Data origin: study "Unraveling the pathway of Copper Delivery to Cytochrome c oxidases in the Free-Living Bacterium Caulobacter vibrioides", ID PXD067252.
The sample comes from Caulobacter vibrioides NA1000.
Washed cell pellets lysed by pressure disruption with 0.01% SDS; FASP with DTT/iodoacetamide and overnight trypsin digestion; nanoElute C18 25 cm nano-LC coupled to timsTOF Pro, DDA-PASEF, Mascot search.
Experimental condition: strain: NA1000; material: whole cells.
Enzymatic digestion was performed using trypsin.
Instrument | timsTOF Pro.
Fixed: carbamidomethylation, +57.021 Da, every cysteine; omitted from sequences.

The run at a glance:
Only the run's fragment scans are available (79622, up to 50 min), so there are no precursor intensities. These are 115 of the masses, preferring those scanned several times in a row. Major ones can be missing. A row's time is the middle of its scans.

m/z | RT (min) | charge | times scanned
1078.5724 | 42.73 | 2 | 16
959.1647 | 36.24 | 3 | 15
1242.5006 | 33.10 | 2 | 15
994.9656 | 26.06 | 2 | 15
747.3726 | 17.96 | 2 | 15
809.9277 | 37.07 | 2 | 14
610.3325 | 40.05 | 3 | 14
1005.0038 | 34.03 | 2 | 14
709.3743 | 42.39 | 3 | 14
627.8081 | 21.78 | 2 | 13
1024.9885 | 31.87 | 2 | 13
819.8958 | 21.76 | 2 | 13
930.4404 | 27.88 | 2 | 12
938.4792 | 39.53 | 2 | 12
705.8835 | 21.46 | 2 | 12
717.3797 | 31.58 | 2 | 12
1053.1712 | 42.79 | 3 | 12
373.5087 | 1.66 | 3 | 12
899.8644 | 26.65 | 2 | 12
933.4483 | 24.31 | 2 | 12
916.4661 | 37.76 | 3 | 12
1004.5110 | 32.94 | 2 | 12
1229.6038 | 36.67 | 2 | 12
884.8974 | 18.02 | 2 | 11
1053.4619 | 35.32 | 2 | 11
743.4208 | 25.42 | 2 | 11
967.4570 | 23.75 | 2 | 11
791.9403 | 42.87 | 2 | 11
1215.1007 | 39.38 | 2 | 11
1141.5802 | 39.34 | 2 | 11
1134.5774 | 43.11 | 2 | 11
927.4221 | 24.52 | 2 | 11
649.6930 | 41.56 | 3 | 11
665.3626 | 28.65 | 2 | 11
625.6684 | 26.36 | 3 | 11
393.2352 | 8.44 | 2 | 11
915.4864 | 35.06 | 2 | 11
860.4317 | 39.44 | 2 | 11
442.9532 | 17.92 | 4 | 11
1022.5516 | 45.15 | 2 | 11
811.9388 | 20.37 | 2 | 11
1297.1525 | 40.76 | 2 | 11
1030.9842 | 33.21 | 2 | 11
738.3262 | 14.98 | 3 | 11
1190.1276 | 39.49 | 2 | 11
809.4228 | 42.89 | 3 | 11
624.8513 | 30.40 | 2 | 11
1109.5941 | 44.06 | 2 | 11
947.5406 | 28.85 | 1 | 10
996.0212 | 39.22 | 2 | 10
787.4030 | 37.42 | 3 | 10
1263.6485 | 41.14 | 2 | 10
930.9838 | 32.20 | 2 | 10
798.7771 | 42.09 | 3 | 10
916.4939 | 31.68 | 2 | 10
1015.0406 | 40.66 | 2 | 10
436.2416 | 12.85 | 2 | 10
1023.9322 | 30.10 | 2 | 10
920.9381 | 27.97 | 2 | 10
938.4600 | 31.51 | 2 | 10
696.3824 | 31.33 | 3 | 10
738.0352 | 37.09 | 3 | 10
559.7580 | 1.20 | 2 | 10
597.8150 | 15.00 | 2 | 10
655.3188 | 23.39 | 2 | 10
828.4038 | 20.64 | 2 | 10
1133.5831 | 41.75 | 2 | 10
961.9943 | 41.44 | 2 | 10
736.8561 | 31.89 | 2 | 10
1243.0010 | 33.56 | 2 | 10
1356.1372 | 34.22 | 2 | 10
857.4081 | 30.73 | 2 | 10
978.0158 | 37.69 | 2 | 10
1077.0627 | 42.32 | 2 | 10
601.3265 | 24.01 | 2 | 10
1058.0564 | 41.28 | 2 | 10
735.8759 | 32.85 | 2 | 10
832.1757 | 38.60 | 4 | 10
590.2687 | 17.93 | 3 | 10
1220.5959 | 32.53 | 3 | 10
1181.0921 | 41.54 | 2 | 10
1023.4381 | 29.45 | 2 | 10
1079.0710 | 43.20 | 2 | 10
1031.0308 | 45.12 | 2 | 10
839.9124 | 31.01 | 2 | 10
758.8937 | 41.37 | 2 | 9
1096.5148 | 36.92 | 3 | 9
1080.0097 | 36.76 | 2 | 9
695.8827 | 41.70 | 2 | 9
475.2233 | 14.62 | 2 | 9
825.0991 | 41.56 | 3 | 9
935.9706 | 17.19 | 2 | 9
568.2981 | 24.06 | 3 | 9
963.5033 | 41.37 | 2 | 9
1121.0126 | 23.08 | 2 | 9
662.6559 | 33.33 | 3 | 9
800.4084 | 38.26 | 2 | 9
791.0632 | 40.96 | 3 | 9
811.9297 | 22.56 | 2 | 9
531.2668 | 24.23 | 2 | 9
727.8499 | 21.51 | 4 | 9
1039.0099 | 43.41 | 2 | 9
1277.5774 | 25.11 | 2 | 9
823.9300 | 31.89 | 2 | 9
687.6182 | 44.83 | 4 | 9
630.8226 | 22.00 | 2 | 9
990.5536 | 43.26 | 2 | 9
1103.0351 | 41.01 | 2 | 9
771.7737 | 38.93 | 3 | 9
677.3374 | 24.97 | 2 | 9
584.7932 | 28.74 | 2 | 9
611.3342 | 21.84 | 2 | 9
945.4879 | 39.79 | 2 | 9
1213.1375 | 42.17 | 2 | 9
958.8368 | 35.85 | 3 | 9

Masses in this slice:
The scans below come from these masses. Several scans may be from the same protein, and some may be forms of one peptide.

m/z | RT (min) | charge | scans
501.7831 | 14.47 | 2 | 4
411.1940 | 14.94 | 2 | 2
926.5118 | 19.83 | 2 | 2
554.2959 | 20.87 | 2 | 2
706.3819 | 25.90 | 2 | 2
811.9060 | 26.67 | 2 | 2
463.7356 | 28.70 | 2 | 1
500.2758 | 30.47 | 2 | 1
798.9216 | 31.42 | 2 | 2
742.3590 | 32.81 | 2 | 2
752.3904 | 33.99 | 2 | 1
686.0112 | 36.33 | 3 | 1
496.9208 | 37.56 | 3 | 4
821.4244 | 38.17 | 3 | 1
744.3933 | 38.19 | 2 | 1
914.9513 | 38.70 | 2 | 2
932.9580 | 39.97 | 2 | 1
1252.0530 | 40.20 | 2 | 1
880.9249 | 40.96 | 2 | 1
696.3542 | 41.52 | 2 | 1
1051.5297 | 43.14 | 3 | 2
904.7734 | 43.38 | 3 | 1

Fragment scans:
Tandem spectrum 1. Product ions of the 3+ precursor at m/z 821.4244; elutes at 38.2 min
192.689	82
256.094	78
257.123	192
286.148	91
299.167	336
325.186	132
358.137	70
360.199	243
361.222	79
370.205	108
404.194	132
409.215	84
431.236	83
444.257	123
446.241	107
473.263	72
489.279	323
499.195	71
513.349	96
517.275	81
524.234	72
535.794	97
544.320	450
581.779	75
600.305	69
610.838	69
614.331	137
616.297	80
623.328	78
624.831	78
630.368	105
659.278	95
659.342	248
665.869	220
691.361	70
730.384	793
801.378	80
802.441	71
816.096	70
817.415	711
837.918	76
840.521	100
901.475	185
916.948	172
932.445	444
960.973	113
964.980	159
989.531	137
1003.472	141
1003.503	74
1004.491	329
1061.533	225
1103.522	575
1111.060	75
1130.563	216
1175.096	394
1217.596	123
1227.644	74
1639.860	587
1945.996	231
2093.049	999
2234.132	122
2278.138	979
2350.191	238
Interpretation: LAGGAFIDDKGSLLTADSADIAGQR [99%]
Annotated peaks:
257.12,internal AGQ
286.15,y2-NH3
299.17,b4
360.20,y3
370.21,b5
409.22,y8(2+)
431.24,y4
489.28,a6
517.28,b6
544.32,y5
600.31,y12-H2O(2+)
614.33,b13-H2O(2+)
623.33,b13(2+)
630.37,b7
659.34,y6
730.38,y7
817.42,y8
916.95,y18(2+)
932.45,y9
964.98,y19-NH3(2+)
1003.47,y10
1111.06,y22(2+)
1130.56,y23-H2O(2+)
1175.10,y24(2+)
1217.60,y12
1227.64,b13-H2O
1946.00,y19
2093.05,y20
2278.14,y23

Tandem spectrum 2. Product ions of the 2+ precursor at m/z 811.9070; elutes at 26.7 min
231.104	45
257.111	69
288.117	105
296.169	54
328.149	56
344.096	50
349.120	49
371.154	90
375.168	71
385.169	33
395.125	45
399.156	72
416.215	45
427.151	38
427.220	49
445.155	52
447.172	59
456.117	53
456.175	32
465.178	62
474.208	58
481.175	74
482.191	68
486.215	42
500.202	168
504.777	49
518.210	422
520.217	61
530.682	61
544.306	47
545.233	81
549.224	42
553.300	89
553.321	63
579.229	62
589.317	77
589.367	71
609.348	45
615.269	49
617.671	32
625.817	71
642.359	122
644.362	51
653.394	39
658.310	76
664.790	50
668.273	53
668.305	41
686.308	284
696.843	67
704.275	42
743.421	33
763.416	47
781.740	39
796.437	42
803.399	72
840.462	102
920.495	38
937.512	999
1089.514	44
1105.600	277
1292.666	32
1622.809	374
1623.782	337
Interpretation: TETDAPAPPTPVEAAR [90%]
Annotated peaks:
288.12,internal TDA
427.22,internal TPVE
447.17,b4
500.20,b5-H2O
504.78,y10(2+)
518.21,b5
544.31,y11-H2O(2+)
553.30,y11(2+)
615.27,b6
642.36,y6
658.31,a7
686.31,b7
803.40,prec-NH3(2+)
840.46,y8
920.50,y9-NH3
937.51,y9
1105.60,y11
1622.81,prec

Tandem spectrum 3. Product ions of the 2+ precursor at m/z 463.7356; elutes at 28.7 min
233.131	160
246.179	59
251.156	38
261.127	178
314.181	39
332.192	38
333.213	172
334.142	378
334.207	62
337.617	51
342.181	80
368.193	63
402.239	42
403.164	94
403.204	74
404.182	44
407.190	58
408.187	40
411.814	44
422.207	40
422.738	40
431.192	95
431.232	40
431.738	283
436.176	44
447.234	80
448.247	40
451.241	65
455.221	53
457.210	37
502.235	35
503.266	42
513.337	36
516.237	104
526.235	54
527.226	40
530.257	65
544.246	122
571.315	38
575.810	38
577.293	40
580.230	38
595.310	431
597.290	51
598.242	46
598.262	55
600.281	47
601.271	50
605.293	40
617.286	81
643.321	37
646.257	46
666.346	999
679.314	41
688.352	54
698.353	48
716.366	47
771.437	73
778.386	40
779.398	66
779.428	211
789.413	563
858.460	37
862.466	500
Interpretation: M[Oxidation]LAFDSVK [99%]
Annotated peaks:
233.13,a2
246.18,y2
261.13,b2
333.21,y3
334.14,internal AFD
431.74,prec-CH4SO(2+)
448.25,y4
455.22,prec-NH3(2+)
530.26,b5-CH4SO
577.29,y5-H2O
595.31,y5
666.35,y6
716.37,b7-CH4SO
779.43,y7

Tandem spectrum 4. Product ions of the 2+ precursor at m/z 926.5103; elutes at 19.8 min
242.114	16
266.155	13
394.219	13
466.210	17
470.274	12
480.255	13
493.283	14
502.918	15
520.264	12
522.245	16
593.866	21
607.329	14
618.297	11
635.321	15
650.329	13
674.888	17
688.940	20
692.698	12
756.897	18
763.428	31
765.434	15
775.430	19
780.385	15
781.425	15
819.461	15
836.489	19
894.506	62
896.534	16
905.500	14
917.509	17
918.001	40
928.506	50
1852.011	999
Interpretation: LQQAGHKPIVLM[Oxidation]GGGTTK [60%]
Annotated peaks:
480.26,b5-H2O
520.26,y6
607.33,a6
618.30,b6-NH3
635.32,b6
763.43,b7
780.39,y8
894.51,prec-CH4SO(2+)
917.51,prec-H2O(2+)
918.00,prec-NH3(2+)
1852.01,prec

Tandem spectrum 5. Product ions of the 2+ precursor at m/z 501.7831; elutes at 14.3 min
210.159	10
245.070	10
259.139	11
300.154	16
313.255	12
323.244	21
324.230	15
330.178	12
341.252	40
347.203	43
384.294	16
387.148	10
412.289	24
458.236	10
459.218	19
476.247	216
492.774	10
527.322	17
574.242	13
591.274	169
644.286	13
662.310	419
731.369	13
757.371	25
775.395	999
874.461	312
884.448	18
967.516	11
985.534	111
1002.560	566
Interpretation: KVLADEATR [99%]
Annotated peaks:
210.16,b2-H2O
259.14,y2-NH3
300.15,internal LAD
313.26,a3
323.24,b3-H2O
324.23,b3-NH3
330.18,y3-NH3
341.25,b3
347.20,y3
384.29,a4
387.15,internal ADEA
412.29,b4
458.24,y4-H2O
459.22,y4-NH3
476.25,y4
492.77,prec-H2O(2+)
527.32,b5
574.24,y5-NH3
591.27,y5
662.31,y6
775.40,y7
874.46,y8
1002.56,prec

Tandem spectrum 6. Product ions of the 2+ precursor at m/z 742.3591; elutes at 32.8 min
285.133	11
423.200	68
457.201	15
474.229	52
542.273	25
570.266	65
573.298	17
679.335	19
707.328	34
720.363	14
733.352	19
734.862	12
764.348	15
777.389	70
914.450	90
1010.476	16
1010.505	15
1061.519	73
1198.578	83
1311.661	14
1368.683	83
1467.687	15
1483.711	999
Interpretation: DGIHFHGFVPSDR [99%]
Annotated peaks:
423.20,b4
457.20,y4-NH3
474.23,y4
542.27,a5
570.27,b5
573.30,y5
679.34,a6
707.33,b6
720.36,y6
733.35,prec-H2O(2+)
764.35,b7
777.39,y7
914.45,y8
1061.52,y9
1198.58,y10
1311.66,y11
1368.68,y12
1483.71,prec

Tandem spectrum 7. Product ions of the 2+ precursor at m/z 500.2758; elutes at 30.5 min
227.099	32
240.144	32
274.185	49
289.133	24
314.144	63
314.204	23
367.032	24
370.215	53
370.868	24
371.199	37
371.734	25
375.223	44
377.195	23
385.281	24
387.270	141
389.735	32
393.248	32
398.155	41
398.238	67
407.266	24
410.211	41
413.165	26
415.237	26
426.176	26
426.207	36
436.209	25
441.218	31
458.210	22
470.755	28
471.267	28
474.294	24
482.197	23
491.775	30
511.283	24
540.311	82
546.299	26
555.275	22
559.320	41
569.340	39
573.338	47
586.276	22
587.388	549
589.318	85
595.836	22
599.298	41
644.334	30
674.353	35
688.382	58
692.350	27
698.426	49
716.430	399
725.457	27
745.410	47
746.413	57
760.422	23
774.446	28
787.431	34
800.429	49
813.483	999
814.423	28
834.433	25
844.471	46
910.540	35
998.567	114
Interpretation: GEPESLLVR [99%]
Annotated peaks:
274.19,y2
314.20,internal SLL
387.27,y3
398.24,y7-H2O(2+)
413.17,b4
587.39,y5
698.43,y6-H2O
716.43,y6
813.48,y7

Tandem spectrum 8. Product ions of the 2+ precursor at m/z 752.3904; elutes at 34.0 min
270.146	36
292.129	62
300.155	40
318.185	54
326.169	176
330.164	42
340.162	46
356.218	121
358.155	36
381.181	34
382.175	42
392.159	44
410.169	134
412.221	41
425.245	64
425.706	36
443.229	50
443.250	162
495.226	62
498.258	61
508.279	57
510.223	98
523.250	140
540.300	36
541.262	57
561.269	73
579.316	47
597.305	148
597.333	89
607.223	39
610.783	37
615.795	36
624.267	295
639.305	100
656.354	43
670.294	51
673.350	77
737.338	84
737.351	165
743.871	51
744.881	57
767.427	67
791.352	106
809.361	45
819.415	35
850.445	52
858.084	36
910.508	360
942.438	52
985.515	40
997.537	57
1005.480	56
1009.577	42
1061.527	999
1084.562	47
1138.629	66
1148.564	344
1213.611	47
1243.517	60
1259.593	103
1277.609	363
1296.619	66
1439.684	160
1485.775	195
Interpretation: LIESPNLLNEM[Oxidation]SK [99%]
Annotated peaks:
330.16,internal IES
356.22,b3
381.18,y3
412.22,internal SPNL
425.25,b4-H2O
443.25,b4
510.22,y4
540.30,b5
624.27,y5
639.31,y11(2+)
673.35,y6-CH4SO
737.35,y6
743.87,prec-NH3(2+)
767.43,b7
850.45,y7
997.54,y9-CH4SO
1061.53,y9
1084.56,y10-CH4SO
1148.56,y10
1213.61,y11-CH4SO
1259.59,y11-H2O
1277.61,y11

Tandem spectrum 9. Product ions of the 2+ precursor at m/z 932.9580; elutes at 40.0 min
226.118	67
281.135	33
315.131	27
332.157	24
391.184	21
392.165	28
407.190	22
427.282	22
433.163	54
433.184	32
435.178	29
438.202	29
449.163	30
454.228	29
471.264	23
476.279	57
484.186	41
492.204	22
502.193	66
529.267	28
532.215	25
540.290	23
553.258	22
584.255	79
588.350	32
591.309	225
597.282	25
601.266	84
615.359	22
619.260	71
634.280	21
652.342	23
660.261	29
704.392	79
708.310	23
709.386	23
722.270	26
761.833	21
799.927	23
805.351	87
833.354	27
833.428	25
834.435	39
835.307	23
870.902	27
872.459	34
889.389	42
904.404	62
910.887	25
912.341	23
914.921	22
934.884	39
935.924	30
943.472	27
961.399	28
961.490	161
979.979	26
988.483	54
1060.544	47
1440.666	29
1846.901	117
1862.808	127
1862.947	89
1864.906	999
Interpretation: none found

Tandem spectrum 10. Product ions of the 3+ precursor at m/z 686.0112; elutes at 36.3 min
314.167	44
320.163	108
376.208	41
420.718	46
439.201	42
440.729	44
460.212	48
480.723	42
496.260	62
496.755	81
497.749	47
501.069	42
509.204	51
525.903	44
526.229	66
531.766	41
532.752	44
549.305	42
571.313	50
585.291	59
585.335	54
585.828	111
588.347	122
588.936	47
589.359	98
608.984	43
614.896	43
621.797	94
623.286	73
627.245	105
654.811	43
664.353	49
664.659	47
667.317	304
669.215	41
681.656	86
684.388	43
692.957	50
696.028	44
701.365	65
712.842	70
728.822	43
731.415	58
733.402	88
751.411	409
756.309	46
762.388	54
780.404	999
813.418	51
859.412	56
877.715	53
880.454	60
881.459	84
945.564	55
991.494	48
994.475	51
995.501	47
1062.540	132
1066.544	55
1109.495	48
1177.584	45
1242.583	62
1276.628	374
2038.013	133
Interpretation: ARFEYLPNANEYNSIVR [90%]
Annotated peaks:
376.21,y6(2+)
440.73,y7(2+)
496.26,b8(2+)
497.75,y8(2+)
526.23,internal PNANE
531.77,b9(2+)
571.31,y5-NH3
588.35,y5
667.32,b5
733.40,y6-H2O
751.41,y6
762.39,b6-H2O
780.40,b6
880.45,y7
991.49,b8
1062.54,b9
1276.63,y11

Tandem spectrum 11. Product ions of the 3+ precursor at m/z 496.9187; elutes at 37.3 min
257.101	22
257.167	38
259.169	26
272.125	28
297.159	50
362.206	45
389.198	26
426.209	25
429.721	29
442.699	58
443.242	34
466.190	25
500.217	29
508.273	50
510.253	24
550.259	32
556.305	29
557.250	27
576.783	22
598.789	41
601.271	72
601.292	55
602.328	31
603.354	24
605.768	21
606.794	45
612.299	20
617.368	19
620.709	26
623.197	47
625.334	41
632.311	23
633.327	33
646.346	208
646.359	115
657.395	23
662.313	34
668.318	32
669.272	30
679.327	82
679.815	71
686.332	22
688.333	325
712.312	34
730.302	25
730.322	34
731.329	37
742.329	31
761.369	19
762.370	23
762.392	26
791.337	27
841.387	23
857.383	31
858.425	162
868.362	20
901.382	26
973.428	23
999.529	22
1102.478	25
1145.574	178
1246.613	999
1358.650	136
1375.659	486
Interpretation: LETMRPDWWVR [99%]
Annotated peaks:
389.20,internal TMR
429.72,y6(2+)
443.24,y3-NH3
646.35,y4
679.33,y10-H2O(2+)
679.82,y10-NH3(2+)
688.33,y10(2+)
761.37,y5
858.43,y6
1145.57,y8
1246.61,y9
1358.65,y10-NH3
1375.66,y10

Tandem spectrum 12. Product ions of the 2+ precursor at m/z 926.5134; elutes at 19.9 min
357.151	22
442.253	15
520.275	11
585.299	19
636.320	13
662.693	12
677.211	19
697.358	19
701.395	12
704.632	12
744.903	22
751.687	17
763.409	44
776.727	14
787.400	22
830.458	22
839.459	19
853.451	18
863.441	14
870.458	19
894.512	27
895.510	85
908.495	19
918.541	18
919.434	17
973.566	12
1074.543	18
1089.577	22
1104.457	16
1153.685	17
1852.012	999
Interpretation: LQQAGHKPIVLM[Oxidation]GGGTTK [60%]
Annotated peaks:
520.28,y6
763.41,b7
853.45,b17(2+)
973.57,b9
1089.58,y11
1153.69,y12-CH4SO
1852.01,prec

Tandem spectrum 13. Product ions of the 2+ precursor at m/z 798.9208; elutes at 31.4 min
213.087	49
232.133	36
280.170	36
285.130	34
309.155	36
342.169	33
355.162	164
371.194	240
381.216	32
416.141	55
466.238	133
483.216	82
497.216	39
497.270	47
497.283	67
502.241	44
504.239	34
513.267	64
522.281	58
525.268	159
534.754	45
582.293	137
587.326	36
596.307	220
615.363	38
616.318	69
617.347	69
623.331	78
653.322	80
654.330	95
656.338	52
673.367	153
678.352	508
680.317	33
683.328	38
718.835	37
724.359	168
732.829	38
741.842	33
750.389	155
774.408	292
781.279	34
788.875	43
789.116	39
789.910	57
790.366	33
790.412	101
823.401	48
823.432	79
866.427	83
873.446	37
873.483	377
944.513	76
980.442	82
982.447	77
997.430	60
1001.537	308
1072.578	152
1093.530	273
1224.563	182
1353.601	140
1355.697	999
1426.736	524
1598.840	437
Interpretation: VAAPDAAGAVTGAGALER [90%]
Annotated peaks:
213.09,internal PD
355.16,internal AAPD
497.27,a6
525.27,b6
596.31,b7
653.32,b8
656.34,y7-NH3
673.37,y7
678.35,y15(2+)
724.36,b9
774.41,y8
789.91,prec-H2O(2+)
790.41,prec-NH3(2+)
823.43,b10
873.48,y9
944.51,y10
1001.54,y11
1072.58,y12
1355.70,y15
1426.74,y16
Probably co-isolated: IQEMLDDQGVYAGR (2+, m/z 797.88): b3 371.19, y7 750.39, y9 980.44, y10 1093.53, y11 1224.56

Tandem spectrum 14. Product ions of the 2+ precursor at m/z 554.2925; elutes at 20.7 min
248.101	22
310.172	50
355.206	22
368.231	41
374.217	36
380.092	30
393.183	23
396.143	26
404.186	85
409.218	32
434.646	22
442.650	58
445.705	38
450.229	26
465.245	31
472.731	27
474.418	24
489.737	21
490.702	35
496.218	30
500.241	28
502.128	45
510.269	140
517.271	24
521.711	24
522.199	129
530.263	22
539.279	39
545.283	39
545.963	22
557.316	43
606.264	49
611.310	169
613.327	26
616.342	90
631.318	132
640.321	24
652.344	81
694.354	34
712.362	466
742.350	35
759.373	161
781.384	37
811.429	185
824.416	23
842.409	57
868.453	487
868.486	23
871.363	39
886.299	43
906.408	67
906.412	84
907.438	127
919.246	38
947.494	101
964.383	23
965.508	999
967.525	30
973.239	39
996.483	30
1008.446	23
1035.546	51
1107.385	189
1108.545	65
Interpretation: AAPGVTTTYAR [99%]
Annotated peaks:
409.22,y3
510.27,y4
545.28,prec-H2O(2+)
611.31,y5
694.35,y6-H2O
712.36,y6
811.43,y7
868.45,y8
947.49,y9-H2O
965.51,y9
Probably co-isolated: VTM[Oxidation]QNLNDR (2+, m/z 553.77): y3 404.19, y4 517.27, y5 631.32, y6 759.37, y7 906.41

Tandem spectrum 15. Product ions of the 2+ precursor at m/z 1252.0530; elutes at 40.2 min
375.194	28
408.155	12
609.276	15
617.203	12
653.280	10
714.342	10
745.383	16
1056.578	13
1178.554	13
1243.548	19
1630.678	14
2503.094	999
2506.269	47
Interpretation: MSGSGATCFALCASDIEAEGLAER [60%]
Annotated peaks:
375.19,y3
745.38,y7
1243.55,prec-NH3(2+)
2503.09,prec

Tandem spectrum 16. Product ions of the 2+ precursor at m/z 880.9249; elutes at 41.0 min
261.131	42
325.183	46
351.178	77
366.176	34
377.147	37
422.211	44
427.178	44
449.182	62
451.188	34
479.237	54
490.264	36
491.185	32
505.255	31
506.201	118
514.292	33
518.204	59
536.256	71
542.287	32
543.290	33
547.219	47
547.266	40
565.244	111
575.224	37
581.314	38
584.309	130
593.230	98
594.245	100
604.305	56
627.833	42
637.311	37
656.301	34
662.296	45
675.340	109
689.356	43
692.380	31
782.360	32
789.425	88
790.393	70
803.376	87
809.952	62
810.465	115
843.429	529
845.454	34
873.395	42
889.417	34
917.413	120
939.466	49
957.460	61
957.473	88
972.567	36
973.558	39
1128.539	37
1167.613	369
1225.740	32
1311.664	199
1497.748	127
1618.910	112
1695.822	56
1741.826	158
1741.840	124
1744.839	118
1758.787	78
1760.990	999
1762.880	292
Interpretation: none found
Several fragments fit a peptide of similar m/z: DFWGSPLNPAADSAVGR (2+, m/z 880.42): b3 449.18, b4 506.20, y6 604.31, y7 675.34, b7 803.38, y9 843.43, b8 917.41, y10 957.47, y12 1167.61, y14 1311.66, y15 1497.75

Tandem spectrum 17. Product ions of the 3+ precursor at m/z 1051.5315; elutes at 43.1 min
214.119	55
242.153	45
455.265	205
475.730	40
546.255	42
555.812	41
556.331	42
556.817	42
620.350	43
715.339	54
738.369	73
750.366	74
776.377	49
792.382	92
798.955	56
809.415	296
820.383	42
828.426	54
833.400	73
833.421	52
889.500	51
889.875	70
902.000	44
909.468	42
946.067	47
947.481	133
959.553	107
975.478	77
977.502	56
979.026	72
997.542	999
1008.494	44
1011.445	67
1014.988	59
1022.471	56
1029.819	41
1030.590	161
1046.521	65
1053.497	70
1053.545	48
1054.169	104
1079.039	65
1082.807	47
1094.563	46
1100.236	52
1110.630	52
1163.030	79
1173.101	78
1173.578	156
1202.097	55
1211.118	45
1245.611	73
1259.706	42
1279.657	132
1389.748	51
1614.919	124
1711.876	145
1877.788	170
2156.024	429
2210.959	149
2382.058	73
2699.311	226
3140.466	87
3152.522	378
Interpretation: VNLQPADAPAFETSGPFGDQIPAGGDNLVVR [90%]
Annotated peaks:
214.12,b2
455.27,b4
546.26,internal PAFET
555.81,y11(2+)
738.37,b7
792.38,b8-NH3
809.42,b8
977.50,b10
997.54,y10
1014.99,y20(2+)
1110.63,y11
1711.88,y17
2156.02,b21

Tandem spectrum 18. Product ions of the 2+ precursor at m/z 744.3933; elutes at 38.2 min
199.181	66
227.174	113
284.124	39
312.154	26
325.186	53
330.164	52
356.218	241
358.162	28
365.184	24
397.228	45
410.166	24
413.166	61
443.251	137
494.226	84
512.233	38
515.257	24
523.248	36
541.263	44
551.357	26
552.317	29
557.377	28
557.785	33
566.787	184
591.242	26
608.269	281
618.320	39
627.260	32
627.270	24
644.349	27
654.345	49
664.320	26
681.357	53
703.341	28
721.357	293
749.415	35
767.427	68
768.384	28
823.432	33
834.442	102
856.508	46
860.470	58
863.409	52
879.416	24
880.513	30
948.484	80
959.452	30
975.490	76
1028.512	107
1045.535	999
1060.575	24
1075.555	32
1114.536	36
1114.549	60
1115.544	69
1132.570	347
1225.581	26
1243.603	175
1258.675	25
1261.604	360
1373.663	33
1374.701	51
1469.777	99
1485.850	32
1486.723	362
Relative to scan 8, this peptide measures about 15.99 Da lighter. Recurring here: scan 8's b3, b4 and b7. Moved by the same mass: scan 8's y3 to 365.18, y4 to 494.23, y5 to 608.27, y6 to 721.36, y7 to 834.44.
Interpretation: LIESPNLLNEMSK [99%]
Annotated peaks:
199.18,a2
227.17,b2
312.15,internal IES-H2O
325.19,internal PNL
330.16,internal IES
356.22,b3
365.18,y3
443.25,b4
494.23,y4
552.32,internal PNLLN
557.79,y10-H2O(2+)
566.79,y10(2+)
591.24,y5-NH3
608.27,y5
654.35,b6
681.36,internal PNLLNE
703.34,y6-H2O
721.36,y6
749.42,b7-H2O
767.43,b7
834.44,y7
880.51,b8
948.48,y8
1028.51,y9-NH3
1045.54,y9
1114.55,y10-H2O
1115.54,y10-NH3
1132.57,y10
1243.60,y11-H2O
1261.60,y11
1374.70,y12

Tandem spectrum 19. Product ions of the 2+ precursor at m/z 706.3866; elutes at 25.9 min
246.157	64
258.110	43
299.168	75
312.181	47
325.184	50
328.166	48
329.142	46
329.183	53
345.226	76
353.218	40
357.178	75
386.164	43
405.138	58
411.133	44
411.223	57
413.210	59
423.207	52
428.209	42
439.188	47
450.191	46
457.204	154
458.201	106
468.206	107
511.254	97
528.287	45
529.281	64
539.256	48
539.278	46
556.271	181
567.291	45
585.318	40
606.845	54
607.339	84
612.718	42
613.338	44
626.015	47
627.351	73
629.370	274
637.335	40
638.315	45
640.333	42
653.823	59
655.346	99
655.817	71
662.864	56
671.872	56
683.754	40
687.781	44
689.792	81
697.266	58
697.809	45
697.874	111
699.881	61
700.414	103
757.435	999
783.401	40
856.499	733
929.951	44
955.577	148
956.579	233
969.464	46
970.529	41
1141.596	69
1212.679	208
Interpretation: AQAGEVVGAGQVVAR [99%]
Annotated peaks:
246.16,y2
258.11,internal AGE
328.17,b4
345.23,y3
357.18,internal AGEV
439.19,b5-H2O
457.20,b5
539.26,b6-NH3
556.27,b6
606.85,y13(2+)
627.35,a7
629.37,y6
637.34,b7-H2O
638.32,b7-NH3
655.35,b7
697.87,prec-NH3(2+)
700.41,y7
757.44,y8
783.40,b9
856.50,y9
955.58,y10
1212.68,y13

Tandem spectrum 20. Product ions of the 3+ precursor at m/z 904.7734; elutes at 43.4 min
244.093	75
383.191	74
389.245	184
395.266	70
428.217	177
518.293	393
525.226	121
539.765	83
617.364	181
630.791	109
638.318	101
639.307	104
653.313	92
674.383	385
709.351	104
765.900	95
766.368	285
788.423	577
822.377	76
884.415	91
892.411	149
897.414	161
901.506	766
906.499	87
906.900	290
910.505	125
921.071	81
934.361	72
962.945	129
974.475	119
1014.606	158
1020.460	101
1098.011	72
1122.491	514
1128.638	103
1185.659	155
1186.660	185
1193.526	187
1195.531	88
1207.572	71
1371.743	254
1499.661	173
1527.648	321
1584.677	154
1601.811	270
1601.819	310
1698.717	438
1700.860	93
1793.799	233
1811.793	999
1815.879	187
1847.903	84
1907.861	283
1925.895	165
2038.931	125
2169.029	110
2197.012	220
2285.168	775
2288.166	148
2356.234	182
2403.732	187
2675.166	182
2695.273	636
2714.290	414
Interpretation: AHGCVLQMGGSDQWGNILNGVELTR [99%]
Annotated peaks:
244.09,internal DQ
389.25,y3
518.29,y4
525.23,b5
617.36,y5
638.32,b6
674.38,y6
766.37,b7
788.42,y7
897.41,b8
901.51,y8
962.95,b18(2+)
1014.61,y9
1098.01,b21(2+)
1128.64,y10
1185.66,y11
1186.66,y11 13C
1371.74,y12
1499.66,a14
1527.65,b14
1584.68,b15
1698.72,b16
1793.80,b17-H2O
1811.79,b17
1815.88,y17
1907.86,b18-NH3
2038.93,b19

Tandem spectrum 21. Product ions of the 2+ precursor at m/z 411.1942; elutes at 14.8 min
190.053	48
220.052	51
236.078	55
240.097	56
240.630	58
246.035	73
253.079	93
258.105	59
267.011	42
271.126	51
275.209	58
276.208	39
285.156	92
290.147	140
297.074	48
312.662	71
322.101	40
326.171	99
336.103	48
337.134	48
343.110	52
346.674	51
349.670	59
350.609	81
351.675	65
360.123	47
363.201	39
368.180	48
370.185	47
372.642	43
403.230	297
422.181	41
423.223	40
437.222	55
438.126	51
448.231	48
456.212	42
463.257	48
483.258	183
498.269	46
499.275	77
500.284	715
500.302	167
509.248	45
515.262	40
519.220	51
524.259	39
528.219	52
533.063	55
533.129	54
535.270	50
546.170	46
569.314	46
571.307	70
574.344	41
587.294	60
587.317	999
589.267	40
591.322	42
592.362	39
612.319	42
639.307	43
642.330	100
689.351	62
Interpretation: SM[Oxidation]SPIDR [99%]
Annotated peaks:
285.16,y5-H2O(2+)
290.15,y2
326.17,internal PID
403.23,y3
483.26,y4-NH3
500.28,y4
587.32,y5

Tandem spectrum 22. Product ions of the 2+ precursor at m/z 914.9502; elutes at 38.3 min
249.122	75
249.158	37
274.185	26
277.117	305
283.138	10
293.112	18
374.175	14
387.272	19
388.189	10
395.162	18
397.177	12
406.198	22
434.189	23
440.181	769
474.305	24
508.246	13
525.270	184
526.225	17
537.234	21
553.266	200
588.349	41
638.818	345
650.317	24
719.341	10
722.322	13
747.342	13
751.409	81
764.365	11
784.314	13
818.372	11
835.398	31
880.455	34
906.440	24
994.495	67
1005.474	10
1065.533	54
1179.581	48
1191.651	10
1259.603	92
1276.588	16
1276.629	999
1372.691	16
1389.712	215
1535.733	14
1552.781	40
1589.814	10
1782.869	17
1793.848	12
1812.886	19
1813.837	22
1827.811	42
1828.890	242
Relative to scan 10, the neutral mass is about 227.13 Da lighter. The peaks in common include that scan's y5, y6, y7 and y11. Shifted by that mass: scan 10's b5 to 440.18 (b3 here), b6 to 553.27 (b4 here), b8 to 764.37 (b6 here), b9 to 835.40 (b7 here).
Interpretation: FEYLPNANEYNSIVR [99%]
Annotated peaks:
249.12,a2
274.19,y2
277.12,b2
283.14,internal PNA
293.11,internal EY
387.27,y3
388.19,internal EYL-H2O
406.20,internal EYL
440.18,b3
474.31,y4
525.27,a4
526.23,internal PNANE
553.27,b4
588.35,y5
638.82,y11(2+)
650.32,b5
747.34,b6-NH3
751.41,y6
764.37,b6
818.37,b7-NH3
835.40,b7
880.46,y7
906.44,prec-NH3(2+)
994.50,y8
1065.53,y9
1179.58,y10
1259.60,y11-NH3
1276.63,y11
1372.69,y12-NH3
1389.71,y12
1535.73,y13-NH3
1552.78,y13
1828.89,prec

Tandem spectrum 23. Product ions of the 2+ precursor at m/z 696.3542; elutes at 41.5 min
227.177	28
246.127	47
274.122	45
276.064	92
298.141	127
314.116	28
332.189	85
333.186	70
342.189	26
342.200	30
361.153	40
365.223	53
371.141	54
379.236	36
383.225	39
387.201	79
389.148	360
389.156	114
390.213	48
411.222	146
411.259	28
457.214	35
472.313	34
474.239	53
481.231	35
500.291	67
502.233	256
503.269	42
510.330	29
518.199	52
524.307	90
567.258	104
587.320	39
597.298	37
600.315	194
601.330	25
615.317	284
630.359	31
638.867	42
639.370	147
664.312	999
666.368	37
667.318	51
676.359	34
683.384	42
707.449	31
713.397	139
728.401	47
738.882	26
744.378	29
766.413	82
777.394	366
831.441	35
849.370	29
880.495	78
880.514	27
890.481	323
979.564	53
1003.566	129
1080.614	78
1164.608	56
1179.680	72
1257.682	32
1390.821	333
Interpretation: IDCLLLPSM[Oxidation]WK [99%]
Annotated peaks:
227.18,internal LL
246.13,internal CL-CO
274.12,internal CL
276.06,internal DC
361.15,a3
371.14,b3-H2O
389.15,b3
411.26,internal LLPS
474.24,a4
500.29,internal CLLL
502.23,b4
567.26,y4
587.32,a5
600.32,y5-CH4SO
615.32,b5
664.31,y5
713.40,y6-CH4SO
728.40,b6
777.39,y6
890.48,y7
1003.57,y8

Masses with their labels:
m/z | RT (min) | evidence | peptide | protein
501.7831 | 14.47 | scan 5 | KVLADEATR | tyrS
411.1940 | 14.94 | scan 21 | SM[Oxidation]SPIDR | GT1-family glycosyltransferase (A0A0H3C3T2)
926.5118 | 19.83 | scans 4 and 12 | LQQAGHKPIVLM[Oxidation]GGGTTK (uncertain) | tyrS, if the peptide is right
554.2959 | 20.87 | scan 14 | AAPGVTTTYAR | Periplasmic multidrug efflux lipoprotein (A0A0H3CCK1)
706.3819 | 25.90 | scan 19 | AQAGEVVGAGQVVAR | Periplasmic multidrug efflux lipoprotein (A0A0H3CCK1)
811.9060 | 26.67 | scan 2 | TETDAPAPPTPVEAAR | Periplasmic multidrug efflux lipoprotein (A0A0H3CCK1)
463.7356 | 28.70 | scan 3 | M[Oxidation]LAFDSVK | tyrS
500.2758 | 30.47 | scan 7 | GEPESLLVR | ispE
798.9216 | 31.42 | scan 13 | VAAPDAAGAVTGAGALER | Periplasmic multidrug efflux lipoprotein (A0A0H3CCK1)
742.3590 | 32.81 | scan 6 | DGIHFHGFVPSDR | GT1-family glycosyltransferase (A0A0H3C3T2)
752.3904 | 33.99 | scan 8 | LIESPNLLNEM[Oxidation]SK | GT1-family glycosyltransferase (A0A0H3C3T2)
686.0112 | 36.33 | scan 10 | ARFEYLPNANEYNSIVR | GT1-family glycosyltransferase (A0A0H3C3T2)
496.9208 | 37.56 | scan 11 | LETMRPDWWVR | ispE
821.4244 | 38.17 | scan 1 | LAGGAFIDDKGSLLTADSADIAGQR | YjgP/YjgQ family membrane permease (A0A0H3C6S8)
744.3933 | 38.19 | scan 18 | LIESPNLLNEMSK | GT1-family glycosyltransferase (A0A0H3C3T2)
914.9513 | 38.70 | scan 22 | FEYLPNANEYNSIVR | GT1-family glycosyltransferase (A0A0H3C3T2)
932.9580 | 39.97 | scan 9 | no label | -
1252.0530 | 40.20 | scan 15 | MSGSGATCFALCASDIEAEGLAER (uncertain) | ispE, if the peptide is right
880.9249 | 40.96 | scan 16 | no label | -
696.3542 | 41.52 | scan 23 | IDCLLLPSM[Oxidation]WK | GT1-family glycosyltransferase (A0A0H3C3T2)
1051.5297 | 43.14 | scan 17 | VNLQPADAPAFETSGPFGDQIPAGGDNLVVR | ispE
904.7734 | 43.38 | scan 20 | AHGCVLQMGGSDQWGNILNGVELTR | tyrS

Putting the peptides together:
- Scans 2, 13, 14 and 19: 4 peptides of Periplasmic multidrug efflux lipoprotein (CCNA_03218, A0A0H3CCK1). These scans cover residues 29-62, 175-189 and 274-284 of its 358 residues.
- Scans 3, 5 and 20: 3 peptides of Tyrosine--tRNA ligase (tyrS, B8GWL9). These scans cover residues 156-163, 193-217 and 303-311 of its 419 residues. Scans 4 and 12 may belong here too.
- Scans 6, 8, 10, 18, 21, 22 and 23: 6 peptides of GT1-family glycosyltransferase (CCNA_00469, A0A0H3C3T2). These scans cover residues 67-73, 200-216, 276-288, 296-306 and 359-371 of its 407 residues.
- Scans 7, 11 and 17: 3 peptides of 4-diphosphocytidyl-2-C-methyl-D-erythritol kinase (ispE, B8H510). These scans cover residues 41-71, 242-250 and 275-285 of its 290 residues. Scan 15 may belong here too.